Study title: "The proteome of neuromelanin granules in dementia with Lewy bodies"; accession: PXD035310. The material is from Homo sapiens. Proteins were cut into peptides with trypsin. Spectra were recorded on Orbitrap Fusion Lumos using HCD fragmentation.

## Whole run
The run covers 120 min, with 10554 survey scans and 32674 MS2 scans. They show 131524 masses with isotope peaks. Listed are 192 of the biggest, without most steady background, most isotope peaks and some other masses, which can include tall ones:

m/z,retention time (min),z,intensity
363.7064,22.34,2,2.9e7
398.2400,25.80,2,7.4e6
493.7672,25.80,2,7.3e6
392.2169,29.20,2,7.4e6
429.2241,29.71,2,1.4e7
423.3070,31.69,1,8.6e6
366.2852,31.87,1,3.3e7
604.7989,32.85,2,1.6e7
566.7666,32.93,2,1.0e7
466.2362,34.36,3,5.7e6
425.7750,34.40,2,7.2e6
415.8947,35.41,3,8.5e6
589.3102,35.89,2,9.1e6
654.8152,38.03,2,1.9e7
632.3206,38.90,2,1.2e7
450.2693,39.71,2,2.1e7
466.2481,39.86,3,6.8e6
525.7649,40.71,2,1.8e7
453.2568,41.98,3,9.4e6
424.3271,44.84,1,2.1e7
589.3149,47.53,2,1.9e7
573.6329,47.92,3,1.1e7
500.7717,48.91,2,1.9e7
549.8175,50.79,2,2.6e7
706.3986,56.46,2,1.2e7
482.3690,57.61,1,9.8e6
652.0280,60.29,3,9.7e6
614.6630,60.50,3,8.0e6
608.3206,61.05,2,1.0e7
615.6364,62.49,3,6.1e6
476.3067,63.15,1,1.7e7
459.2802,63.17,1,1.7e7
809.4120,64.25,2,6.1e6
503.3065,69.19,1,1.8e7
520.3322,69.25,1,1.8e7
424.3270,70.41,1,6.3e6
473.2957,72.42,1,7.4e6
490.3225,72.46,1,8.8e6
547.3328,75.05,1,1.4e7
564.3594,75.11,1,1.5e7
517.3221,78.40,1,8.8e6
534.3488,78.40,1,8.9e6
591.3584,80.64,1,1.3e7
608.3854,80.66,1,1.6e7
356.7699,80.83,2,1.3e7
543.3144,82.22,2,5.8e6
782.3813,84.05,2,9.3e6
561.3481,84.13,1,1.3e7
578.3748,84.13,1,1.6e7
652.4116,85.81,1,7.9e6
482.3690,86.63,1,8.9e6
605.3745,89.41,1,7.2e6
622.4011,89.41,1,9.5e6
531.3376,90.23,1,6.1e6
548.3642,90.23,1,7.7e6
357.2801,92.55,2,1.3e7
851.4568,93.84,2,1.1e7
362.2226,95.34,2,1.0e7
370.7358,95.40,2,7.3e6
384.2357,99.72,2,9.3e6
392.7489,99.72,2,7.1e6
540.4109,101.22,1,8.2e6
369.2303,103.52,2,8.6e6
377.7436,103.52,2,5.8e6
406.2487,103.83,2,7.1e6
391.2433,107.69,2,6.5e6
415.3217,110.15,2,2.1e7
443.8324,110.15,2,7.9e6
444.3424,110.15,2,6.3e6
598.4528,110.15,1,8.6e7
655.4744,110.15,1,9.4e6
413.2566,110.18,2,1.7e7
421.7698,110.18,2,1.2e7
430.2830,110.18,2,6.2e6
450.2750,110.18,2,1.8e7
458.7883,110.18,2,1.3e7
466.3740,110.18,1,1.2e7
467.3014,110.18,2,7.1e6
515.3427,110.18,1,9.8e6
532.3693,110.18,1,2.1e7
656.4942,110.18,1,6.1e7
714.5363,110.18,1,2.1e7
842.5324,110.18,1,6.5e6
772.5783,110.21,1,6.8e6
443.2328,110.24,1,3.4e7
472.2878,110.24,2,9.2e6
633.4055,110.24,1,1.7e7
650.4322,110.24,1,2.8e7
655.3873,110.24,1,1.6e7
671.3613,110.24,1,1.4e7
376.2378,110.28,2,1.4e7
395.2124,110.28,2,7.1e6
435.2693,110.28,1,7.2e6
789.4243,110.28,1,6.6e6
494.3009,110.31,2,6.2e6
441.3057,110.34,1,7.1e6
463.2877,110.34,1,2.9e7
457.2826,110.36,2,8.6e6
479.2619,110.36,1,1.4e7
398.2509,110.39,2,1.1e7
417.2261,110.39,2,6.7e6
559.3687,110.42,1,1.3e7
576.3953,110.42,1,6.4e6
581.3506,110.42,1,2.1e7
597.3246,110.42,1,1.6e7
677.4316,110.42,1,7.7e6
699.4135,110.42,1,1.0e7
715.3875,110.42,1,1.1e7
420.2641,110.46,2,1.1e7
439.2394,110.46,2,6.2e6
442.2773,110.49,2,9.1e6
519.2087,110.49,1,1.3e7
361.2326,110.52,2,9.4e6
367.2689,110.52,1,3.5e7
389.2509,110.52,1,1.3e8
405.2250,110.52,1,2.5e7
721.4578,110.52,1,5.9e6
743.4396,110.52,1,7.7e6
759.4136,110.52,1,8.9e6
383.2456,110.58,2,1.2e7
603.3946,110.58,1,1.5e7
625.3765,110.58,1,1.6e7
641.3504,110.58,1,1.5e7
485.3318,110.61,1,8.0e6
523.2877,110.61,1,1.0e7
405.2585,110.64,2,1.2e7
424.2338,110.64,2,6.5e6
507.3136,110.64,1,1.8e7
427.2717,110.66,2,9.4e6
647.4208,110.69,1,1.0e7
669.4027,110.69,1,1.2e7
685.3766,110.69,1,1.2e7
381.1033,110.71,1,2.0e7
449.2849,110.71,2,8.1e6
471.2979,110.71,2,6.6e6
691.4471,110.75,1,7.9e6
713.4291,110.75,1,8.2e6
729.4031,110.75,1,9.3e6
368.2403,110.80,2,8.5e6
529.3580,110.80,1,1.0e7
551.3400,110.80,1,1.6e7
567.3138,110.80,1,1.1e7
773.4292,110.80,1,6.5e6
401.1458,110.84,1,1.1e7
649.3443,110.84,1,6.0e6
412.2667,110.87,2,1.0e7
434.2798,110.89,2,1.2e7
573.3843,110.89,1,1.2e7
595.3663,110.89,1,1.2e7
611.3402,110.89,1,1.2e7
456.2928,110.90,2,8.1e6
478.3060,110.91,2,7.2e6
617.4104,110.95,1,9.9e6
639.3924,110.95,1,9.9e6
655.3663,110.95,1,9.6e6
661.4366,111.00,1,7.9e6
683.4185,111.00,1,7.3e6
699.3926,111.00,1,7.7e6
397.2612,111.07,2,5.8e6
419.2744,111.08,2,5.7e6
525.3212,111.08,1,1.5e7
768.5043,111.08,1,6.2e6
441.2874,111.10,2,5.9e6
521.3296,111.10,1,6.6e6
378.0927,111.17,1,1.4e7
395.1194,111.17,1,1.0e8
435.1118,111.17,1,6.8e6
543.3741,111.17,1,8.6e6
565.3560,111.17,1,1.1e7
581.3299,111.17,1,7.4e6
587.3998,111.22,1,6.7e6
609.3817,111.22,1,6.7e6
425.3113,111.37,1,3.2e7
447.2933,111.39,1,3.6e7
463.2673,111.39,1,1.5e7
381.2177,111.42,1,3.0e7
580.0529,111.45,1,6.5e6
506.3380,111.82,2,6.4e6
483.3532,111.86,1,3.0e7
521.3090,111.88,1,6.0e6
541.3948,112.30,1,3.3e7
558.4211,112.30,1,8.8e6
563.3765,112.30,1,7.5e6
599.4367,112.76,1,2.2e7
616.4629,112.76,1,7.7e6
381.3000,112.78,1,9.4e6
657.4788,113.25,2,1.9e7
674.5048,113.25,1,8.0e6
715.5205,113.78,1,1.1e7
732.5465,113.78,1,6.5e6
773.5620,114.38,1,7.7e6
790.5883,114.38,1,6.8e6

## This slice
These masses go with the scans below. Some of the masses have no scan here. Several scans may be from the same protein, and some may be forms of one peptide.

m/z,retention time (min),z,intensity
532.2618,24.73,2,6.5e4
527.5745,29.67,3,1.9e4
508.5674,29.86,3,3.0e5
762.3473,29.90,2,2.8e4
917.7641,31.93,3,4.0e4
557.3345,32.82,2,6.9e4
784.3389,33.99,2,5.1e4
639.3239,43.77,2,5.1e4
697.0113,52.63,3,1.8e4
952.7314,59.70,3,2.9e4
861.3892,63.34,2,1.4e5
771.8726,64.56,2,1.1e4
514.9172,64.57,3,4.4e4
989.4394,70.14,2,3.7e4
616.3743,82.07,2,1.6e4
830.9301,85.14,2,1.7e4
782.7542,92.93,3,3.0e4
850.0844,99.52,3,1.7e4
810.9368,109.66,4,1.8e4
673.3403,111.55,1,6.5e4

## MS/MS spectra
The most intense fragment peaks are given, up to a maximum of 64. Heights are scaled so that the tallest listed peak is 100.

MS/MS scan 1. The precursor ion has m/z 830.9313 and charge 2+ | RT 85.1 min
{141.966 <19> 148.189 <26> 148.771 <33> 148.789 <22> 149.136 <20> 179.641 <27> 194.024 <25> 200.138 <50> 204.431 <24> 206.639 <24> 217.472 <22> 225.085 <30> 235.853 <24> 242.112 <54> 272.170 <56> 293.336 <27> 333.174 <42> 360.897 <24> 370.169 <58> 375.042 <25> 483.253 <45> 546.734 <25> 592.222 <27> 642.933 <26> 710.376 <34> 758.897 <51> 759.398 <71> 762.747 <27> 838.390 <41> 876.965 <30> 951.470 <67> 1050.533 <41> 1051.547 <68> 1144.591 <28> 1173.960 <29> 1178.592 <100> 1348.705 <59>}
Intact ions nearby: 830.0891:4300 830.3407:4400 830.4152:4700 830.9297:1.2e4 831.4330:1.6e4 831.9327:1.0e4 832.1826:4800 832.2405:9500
Assignment: [+57.0215]-SPAGLQVLNDYLADK [85%]
Source protein: Elongation factor 1-beta (EEF1B2, P24534)
Annotation: b2 at 242.112 | y3 at 333.174 | b4 at 370.169 | b5 at 483.253 | b7 at 710.376 | y14²⁺ at 758.897 | y14²⁺ M+1 at 759.398 | y7 at 838.390 | y8 at 951.470 | y9 at 1050.533 | y10 at 1178.592 | y12 at 1348.705

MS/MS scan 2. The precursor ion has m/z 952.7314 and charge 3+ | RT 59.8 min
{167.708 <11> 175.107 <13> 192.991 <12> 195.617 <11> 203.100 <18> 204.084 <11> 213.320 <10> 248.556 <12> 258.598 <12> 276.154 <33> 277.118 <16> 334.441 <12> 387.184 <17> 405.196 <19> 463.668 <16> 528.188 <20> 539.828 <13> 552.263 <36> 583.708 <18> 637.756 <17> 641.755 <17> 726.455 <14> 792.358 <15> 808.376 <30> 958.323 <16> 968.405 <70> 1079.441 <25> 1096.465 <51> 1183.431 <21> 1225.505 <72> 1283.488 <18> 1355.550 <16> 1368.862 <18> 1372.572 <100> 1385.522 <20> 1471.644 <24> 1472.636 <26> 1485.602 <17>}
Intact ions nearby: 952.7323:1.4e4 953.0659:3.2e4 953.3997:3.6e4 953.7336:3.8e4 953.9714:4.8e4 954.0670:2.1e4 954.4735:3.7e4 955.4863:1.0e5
Assignment: TTPQYM[+15.9949]ENM[+15.9949]EQVFEQC[+57.0215]QQFEEK [90%]
Source protein: Protein kinase C and casein kinase substrate in neurons protein 1 (PACSIN1, Q9BY11)
Annotation: a2 at 175.107 | b2 at 203.100 | y2 at 276.154 | internal FE at 277.118 | y3-H2O at 387.184 | y3 at 405.196 | y4 at 552.263 | y6 at 808.376 | y7 at 968.405 | y8-NH3 at 1079.441 | y8 at 1096.465 | y9 at 1225.505 | y10-NH3 at 1355.550 | y10 at 1372.572 | b11 at 1385.522 | y11 at 1471.644 | y11 M+1 at 1472.636

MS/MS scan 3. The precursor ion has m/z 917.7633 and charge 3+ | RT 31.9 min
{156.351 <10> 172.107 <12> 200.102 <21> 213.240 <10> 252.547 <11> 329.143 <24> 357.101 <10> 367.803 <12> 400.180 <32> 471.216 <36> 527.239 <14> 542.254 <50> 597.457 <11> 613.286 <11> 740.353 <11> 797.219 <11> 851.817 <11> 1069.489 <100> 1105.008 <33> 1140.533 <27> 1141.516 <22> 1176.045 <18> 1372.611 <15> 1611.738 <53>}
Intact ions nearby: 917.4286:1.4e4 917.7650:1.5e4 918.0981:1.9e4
Assignment: QDGAVAMEMQPLKSAEGGEMEEREK isolated at M+1 [60%]
Source protein: Plasma membrane calcium-transporting ATPase 3 (ATP2B3, Q16720), if the peptide is right
Annotation: b5 at 471.216 | b6 at 542.254 | y13²⁺ at 740.353 | y19²⁺ at 1105.008 | y20²⁺ at 1140.533

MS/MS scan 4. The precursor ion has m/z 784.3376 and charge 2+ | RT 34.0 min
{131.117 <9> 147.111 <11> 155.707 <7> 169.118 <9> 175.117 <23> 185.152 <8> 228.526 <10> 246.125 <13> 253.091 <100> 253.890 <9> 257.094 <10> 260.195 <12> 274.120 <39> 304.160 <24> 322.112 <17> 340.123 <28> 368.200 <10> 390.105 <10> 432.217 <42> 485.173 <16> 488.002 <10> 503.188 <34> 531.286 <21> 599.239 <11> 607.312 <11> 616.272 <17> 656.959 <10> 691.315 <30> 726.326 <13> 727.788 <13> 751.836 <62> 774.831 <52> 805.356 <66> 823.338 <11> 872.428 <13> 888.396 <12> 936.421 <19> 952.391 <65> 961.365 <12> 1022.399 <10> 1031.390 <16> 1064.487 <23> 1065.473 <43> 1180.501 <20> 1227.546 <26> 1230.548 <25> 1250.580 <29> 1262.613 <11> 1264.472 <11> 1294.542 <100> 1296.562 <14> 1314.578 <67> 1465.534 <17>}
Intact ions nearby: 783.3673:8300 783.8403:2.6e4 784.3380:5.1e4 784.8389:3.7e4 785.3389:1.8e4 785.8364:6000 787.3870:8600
Assignment: LC[+57.0215]NDLM[+15.9949]NC[+57.0215]VQER [99%]
Source protein: Protein kinase C and casein kinase substrate in neurons protein 1 (PACSIN1, Q9BY11)
Annotation: y1 at 175.117 | a2 at 246.125 | b2 at 274.120 | y2 at 304.160 | internal C[+57.0215]ND at 390.105 | y3 at 432.217 | b4-H2O at 485.173 | b4 at 503.188 | y4 at 531.286 | b5 at 616.272 | y5 at 691.315 | y11²⁺ at 727.788 | y6 at 805.356 | y7-CH4SO at 888.396 | y7 at 952.391 | y8 at 1065.473 | y9 at 1180.501 | y10-CH4SO at 1230.548 | y10 at 1294.542
Likely interfering peptide: DHSYQEEAAM[+15.9949]ELK (2+, m/z 783.84): y1 at 147.111 | b2 at 253.091 | y2 at 260.195 | b3 at 340.123 | y5 at 607.312 | y8 at 936.421 | y9 at 1064.487 | y10 at 1227.546 | y11 at 1314.578

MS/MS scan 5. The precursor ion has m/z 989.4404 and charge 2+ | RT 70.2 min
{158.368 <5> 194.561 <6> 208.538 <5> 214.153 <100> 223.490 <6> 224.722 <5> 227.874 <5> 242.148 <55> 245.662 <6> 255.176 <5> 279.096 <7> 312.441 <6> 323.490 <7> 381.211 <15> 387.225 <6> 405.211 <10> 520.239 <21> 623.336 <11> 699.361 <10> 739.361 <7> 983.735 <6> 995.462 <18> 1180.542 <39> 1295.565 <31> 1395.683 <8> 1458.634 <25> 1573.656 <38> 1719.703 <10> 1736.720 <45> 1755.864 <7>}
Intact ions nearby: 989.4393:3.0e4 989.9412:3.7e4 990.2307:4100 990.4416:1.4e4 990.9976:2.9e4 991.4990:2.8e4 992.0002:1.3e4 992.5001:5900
Assignment: [+57.0215]-ALYDYDGQEQDELSFK [65%]
Source protein: Protein kinase C and casein kinase substrate in neurons protein 1 (PACSIN1, Q9BY11), if the peptide is right
Annotation: a2 at 214.153 | b2 at 242.148 | internal YD at 279.096 | y3 at 381.211 | b3 at 405.211 | b4 at 520.239 | y5 at 623.336 | y8 at 995.462 | y10 at 1180.542 | y11 at 1295.565 | y12 at 1458.634 | y13 at 1573.656 | y14-NH3 at 1719.703 | y14 at 1736.720

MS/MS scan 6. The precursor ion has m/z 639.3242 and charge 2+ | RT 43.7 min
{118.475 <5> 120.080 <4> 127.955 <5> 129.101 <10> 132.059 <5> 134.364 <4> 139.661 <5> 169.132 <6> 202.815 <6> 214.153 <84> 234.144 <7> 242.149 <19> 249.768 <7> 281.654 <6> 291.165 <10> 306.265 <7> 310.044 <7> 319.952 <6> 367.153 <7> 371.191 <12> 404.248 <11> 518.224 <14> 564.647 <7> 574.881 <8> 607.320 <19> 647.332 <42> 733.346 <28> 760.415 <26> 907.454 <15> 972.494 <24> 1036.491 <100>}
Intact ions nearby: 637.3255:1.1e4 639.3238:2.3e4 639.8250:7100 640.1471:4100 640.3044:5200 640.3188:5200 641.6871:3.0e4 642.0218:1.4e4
Assignment: [+57.0215]-AIEM[+15.9949]LGGELGSK [60%]
Source protein: Fumarate hydratase, mitochondrial (FH, P07954), if the peptide is right
Annotation: y1-H2O at 129.101 | a2 at 214.153 | y2 at 234.144 | b2 at 242.149 | y3 at 291.165 | b3 at 371.191 | y4 at 404.248 | b4 at 518.224 | precursor-CH4SO²⁺ at 607.320 | y7 at 647.332 | y8 at 760.415 | y9 at 907.454 | y10-CH4SO at 972.494 | y10 at 1036.491

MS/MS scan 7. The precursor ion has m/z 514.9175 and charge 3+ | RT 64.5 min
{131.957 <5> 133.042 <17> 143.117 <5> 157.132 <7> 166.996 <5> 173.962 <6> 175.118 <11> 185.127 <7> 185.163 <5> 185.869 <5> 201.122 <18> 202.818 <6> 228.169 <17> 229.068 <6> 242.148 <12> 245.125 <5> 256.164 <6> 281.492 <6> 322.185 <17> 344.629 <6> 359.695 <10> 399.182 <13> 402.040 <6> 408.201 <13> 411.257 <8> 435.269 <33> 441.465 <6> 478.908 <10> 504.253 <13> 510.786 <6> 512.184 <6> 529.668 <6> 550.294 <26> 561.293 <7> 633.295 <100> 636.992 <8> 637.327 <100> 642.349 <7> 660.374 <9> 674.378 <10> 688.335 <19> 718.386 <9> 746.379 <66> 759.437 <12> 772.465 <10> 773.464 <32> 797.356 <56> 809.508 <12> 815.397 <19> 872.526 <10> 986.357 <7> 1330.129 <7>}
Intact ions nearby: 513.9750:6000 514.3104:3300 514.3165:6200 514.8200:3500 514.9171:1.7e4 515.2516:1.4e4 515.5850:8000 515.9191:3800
Assignment: ARFEELC[+57.0215]SDLFR [99%]
Source protein: Heat shock 70 kDa protein 1A (HSPA1A, P0DMV8) (or a close relative)
Annotation: C(cam) immonium at 133.042 | y1 at 175.118 | y2 at 322.185 | y6²⁺ at 399.182 | y3 at 435.269 | b4 at 504.253 | y4 at 550.294 | b5 at 633.295 | y5 at 637.327 | a6 at 718.386 | b6 at 746.379 | y6 at 797.356

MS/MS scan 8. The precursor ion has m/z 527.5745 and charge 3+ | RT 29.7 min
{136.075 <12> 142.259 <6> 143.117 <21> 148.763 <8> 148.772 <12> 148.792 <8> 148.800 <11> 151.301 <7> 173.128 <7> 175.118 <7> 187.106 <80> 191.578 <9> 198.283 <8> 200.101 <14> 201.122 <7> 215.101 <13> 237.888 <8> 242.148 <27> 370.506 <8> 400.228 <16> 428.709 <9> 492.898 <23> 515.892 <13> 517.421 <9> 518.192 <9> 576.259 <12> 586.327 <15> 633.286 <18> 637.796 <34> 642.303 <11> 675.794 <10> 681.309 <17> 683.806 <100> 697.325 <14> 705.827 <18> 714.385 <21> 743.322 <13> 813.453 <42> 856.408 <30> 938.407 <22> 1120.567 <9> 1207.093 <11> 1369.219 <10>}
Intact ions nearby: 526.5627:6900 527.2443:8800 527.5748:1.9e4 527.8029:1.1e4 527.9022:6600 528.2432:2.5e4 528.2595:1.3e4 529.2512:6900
Assignment: DVTNNVH[+57.0215]YENYR [30%]; DVTNNVHYE[+57.0215]NYR [10%]
Source protein: Septin-7 (SEPTIN7, Q16181), if the peptide is right
Annotation under the best match: Y immonium at 136.075 | y1 at 175.118 | a2 at 187.106 | b2 at 215.101 | y8²⁺ at 576.259 | y9²⁺ at 633.286 | y10²⁺ at 683.806 | y6 at 938.407

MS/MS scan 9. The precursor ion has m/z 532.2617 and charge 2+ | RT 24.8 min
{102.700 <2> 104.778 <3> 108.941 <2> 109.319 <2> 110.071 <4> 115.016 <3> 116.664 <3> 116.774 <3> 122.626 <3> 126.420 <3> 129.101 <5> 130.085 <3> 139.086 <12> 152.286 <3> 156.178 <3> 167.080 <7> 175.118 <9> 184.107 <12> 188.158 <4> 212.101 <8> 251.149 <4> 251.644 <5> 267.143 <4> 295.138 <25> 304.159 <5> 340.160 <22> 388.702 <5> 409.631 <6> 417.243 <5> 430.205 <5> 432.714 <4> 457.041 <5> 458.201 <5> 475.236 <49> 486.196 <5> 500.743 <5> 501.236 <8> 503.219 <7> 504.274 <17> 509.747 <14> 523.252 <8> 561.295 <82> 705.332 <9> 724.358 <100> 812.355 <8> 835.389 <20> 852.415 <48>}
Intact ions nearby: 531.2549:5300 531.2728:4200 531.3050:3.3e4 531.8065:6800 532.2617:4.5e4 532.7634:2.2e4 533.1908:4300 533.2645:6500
Assignment: [+57.0215]-GPQYGSLER [85%]
Source protein: Protein kinase C and casein kinase substrate in neurons protein 1 (PACSIN1, Q9BY11)
Annotation: y1 at 175.118 | a2 at 184.107 | b2 at 212.101 | y2 at 304.159 | b3 at 340.160 | y3 at 417.243 | y8²⁺ at 475.236 | b4-NH3 at 486.196 | b4 at 503.219 | y4 at 504.274 | precursor-H2O²⁺ at 523.252 | y5 at 561.295 | y6 at 724.358 | y7-NH3 at 835.389 | y7 at 852.415

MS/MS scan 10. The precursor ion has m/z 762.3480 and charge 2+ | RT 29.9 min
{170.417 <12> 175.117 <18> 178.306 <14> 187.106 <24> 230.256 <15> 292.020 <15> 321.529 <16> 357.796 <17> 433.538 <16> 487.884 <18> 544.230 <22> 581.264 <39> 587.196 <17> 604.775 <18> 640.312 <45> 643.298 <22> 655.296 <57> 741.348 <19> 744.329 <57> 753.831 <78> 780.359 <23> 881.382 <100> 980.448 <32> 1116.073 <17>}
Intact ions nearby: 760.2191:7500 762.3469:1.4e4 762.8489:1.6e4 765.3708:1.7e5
Assignment: DVTNNVHYENYR [99%]
Source protein: Septin-7 (SEPTIN7, Q16181)
Annotation: y1 at 175.117 | a2 at 187.106 | b5 at 544.230 | y4 at 581.264 | y9²⁺ at 604.775 | b6 at 643.298 | y10²⁺ at 655.296 | y5 at 744.329 | precursor-NH3²⁺ at 753.831 | b7 at 780.359 | y6 at 881.382 | y7 at 980.448

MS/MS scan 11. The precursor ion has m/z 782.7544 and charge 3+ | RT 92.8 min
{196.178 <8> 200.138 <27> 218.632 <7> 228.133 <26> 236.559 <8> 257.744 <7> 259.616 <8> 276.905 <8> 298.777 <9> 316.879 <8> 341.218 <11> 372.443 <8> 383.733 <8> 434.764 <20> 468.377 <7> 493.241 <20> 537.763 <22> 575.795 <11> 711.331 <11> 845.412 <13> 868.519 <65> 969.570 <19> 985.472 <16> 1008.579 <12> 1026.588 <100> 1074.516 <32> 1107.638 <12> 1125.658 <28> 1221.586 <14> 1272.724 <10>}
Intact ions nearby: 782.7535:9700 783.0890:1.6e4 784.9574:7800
Assignment: [+57.0215]-AVIGM[+15.9949]TAGATGAFVGTPAEVALIR [40%]
Source protein: Mitochondrial 2-oxoglutarate/malate carrier protein (SLC25A11, Q02978), if the peptide is right
Annotation: a2 at 200.138 | b2 at 228.133 | b3 at 341.218 | y8²⁺ at 434.764 | b9 at 845.412 | y8 at 868.519 | y9 at 969.570 | b11-H2O at 985.472 | y10-H2O at 1008.579 | y10 at 1026.588 | b12 at 1074.516 | y11-H2O at 1107.638 | y11 at 1125.658 | b13 at 1221.586 | y12 at 1272.724

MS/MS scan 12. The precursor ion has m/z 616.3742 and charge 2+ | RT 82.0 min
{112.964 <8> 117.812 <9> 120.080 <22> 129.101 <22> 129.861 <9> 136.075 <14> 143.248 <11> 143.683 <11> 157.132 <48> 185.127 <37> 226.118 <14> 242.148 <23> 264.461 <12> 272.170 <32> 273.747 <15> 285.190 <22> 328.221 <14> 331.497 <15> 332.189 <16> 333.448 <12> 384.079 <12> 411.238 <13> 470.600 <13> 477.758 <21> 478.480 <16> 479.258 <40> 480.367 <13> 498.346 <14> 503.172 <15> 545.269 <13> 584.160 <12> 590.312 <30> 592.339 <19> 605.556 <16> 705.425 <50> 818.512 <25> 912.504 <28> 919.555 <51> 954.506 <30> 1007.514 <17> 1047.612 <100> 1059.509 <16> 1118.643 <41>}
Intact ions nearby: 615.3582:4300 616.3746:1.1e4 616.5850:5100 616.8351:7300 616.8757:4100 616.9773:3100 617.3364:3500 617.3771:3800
Assignment: LAGATLLIFANK [99%]
Source protein: ADP-ribosylation factor-like protein 2 (ARL2, P36404)
Annotation: F immonium at 120.080 | y1-H2O at 129.101 | a2 at 157.132 | b2 at 185.127 | b3 at 242.148 | internal TLL at 328.221 | y3 at 332.189 | y4 at 479.258 | y5 at 592.339 | y6 at 705.425 | y7 at 818.512 | y8 at 919.555 | y10 at 1047.612 | y11 at 1118.643

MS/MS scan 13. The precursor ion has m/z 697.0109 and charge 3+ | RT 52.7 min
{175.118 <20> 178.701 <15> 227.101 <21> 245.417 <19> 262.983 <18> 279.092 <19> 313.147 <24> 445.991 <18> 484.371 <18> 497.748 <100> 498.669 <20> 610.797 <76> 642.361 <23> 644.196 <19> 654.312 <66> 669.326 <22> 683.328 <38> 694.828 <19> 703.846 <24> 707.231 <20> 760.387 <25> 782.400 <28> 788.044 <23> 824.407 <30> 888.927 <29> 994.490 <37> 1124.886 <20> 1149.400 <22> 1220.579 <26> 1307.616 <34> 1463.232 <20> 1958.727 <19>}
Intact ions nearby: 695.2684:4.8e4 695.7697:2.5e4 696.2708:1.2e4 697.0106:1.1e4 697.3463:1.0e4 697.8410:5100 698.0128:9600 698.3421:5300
Assignment: [+57.0215]-GPTEQLVSPEPEVHDIER [70%]
Source protein: Protein phosphatase 1A (PPM1A, P35813), if the peptide is right
Annotation: y1 at 175.118 | internal PE at 227.101 | b3 at 313.147 | y8²⁺ at 497.748 | y10²⁺ at 610.797 | y11²⁺ at 654.312 | y5 at 669.326 | b6 at 683.328 | y12²⁺ at 703.846 | y13²⁺ at 760.387 | b7 at 782.400 | y14²⁺ at 824.407 | y15²⁺ at 888.927 | y8 at 994.490 | y10 at 1220.579 | y11 at 1307.616

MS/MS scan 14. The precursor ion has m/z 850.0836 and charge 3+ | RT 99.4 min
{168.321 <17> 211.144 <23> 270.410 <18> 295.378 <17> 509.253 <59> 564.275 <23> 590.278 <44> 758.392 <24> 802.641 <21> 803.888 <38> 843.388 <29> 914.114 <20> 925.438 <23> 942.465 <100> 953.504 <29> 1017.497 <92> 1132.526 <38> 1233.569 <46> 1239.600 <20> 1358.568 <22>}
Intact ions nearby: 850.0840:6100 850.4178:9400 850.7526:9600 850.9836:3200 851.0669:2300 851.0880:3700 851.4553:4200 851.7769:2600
Assignment: IENPNQFVPLYTDPQEVLEM[+15.9949]R [90%]
Source protein: Beta-adducin (ADD2, P35612)
Annotation: internal PL at 211.144 | y8²⁺ at 509.253 | y4 at 564.275 | internal PLYTD at 590.278 | y13²⁺ at 803.888 | b7 at 843.388 | b8-NH3 at 925.438 | b8 at 942.465 | y8-CH4SO at 953.504 | y8 at 1017.497 | y9 at 1132.526 | y10 at 1233.569

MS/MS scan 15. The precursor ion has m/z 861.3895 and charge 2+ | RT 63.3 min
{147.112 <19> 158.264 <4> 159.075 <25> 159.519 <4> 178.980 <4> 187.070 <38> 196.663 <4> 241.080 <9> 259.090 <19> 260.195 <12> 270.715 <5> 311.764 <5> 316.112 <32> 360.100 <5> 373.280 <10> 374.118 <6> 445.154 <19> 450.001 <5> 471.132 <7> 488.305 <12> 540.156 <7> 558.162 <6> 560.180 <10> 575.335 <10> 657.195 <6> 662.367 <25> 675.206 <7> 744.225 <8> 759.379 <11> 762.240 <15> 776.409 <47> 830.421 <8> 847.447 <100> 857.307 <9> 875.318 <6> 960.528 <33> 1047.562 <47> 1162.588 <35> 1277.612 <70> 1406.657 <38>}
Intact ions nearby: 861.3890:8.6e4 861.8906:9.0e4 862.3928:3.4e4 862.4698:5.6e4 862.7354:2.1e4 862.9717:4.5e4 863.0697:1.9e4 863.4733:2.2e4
Assignment: DAEEDDSLANSSDLLK [99%]
Source protein: Proenkephalin-A (PENK, P01210)
Annotation: y1 at 147.112 | a2 at 159.075 | b2 at 187.070 | internal EE-H2O at 241.080 | internal EE at 259.090 | y2 at 260.195 | b3 at 316.112 | internal EDD at 360.100 | y3 at 373.280 | internal EED at 374.118 | b4 at 445.154 | y4 at 488.305 | b5 at 560.180 | y5 at 575.335 | b6-H2O at 657.195 | y6 at 662.367 | b6 at 675.206 | b7-H2O at 744.225 | y7-NH3 at 759.379 | b7 at 762.240 | y7 at 776.409 | y8-NH3 at 830.421 | y8 at 847.447 | b8-H2O at 857.307 | b8 at 875.318 | y9 at 960.528 | y10 at 1047.562 | y11 at 1162.588 | y12 at 1277.612 | y13 at 1406.657

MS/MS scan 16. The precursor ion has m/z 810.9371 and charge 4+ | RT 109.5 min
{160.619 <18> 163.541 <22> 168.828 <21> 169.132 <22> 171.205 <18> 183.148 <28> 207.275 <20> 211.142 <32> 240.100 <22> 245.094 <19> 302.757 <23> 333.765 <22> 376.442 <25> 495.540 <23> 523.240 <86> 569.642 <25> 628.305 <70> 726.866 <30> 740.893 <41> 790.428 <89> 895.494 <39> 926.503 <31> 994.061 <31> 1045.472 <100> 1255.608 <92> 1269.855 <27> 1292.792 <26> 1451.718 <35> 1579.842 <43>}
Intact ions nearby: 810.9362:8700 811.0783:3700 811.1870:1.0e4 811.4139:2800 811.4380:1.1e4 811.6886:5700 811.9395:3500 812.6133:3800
Assignment: KYAHLVDVGQVGVNVPIPVPLPM[+15.9949]FSFTGSR [60%]
Source protein: Methylmalonate-semialdehyde/malonate-semialdehyde dehydrogenase [acylating], mitochondrial (ALDH6A1, Q02252), if the peptide is right
Annotation: internal PI-CO at 183.148 | internal PI at 211.142 | internal PM[+15.9949] at 245.094 | y9²⁺ at 523.240 | y11²⁺ at 628.305 | b14²⁺ at 740.893 | b15²⁺ at 790.428 | b17²⁺ at 895.494 | b8 at 926.503 | y9 at 1045.472 | y11 at 1255.608 | y13 at 1451.718 | b15 at 1579.842

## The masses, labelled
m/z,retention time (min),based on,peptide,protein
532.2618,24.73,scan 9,[+57.0215]-GPQYGSLER,PACSIN1
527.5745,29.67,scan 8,DVTNNVH[+57.0215]YENYR (only a guess),"SEPTIN7, if the peptide is right"
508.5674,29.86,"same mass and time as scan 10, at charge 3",DVTNNVHYENYR,SEPTIN7
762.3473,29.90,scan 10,DVTNNVHYENYR,SEPTIN7
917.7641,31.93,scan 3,QDGAVAMEMQPLKSAEGGEMEEREK isolated at M+1 (uncertain),"ATP2B3, if the peptide is right"
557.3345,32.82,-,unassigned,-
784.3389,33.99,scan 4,LC[+57.0215]NDLM[+15.9949]NC[+57.0215]VQER,PACSIN1
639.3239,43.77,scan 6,[+57.0215]-AIEM[+15.9949]LGGELGSK (uncertain),"FH, if the peptide is right"
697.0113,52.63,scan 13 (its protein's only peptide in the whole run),[+57.0215]-GPTEQLVSPEPEVHDIER (uncertain),"PPM1A, if the peptide is right (rests on one peptide)"
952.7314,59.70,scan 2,TTPQYM[+15.9949]ENM[+15.9949]EQVFEQC[+57.0215]QQFEEK,PACSIN1
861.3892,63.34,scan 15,DAEEDDSLANSSDLLK,PENK
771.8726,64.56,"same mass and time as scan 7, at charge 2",ARFEELC[+57.0215]SDLFR,HSPA1A (or a close relative)
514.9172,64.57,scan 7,ARFEELC[+57.0215]SDLFR,HSPA1A (or a close relative)
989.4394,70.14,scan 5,[+57.0215]-ALYDYDGQEQDELSFK (uncertain),"PACSIN1, if the peptide is right"
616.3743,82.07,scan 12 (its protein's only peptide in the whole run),LAGATLLIFANK,ARL2 (rests on one peptide)
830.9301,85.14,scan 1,[+57.0215]-SPAGLQVLNDYLADK,EEF1B2
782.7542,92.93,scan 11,[+57.0215]-AVIGM[+15.9949]TAGATGAFVGTPAEVALIR (only a guess),"SLC25A11, if the peptide is right"
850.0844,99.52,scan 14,IENPNQFVPLYTDPQEVLEM[+15.9949]R,ADD2
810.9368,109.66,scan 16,KYAHLVDVGQVGVNVPIPVPLPM[+15.9949]FSFTGSR (uncertain),"ALDH6A1, if the peptide is right"
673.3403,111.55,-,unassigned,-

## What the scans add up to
- Scans 2, 4 and 9: 3 peptides of Protein kinase C and casein kinase substrate in neurons protein 1 (PACSIN1, Q9BY11). These scans cover residues 38-49, 74-82 and 219-240 of its 444 residues. Scan 5 may belong here too.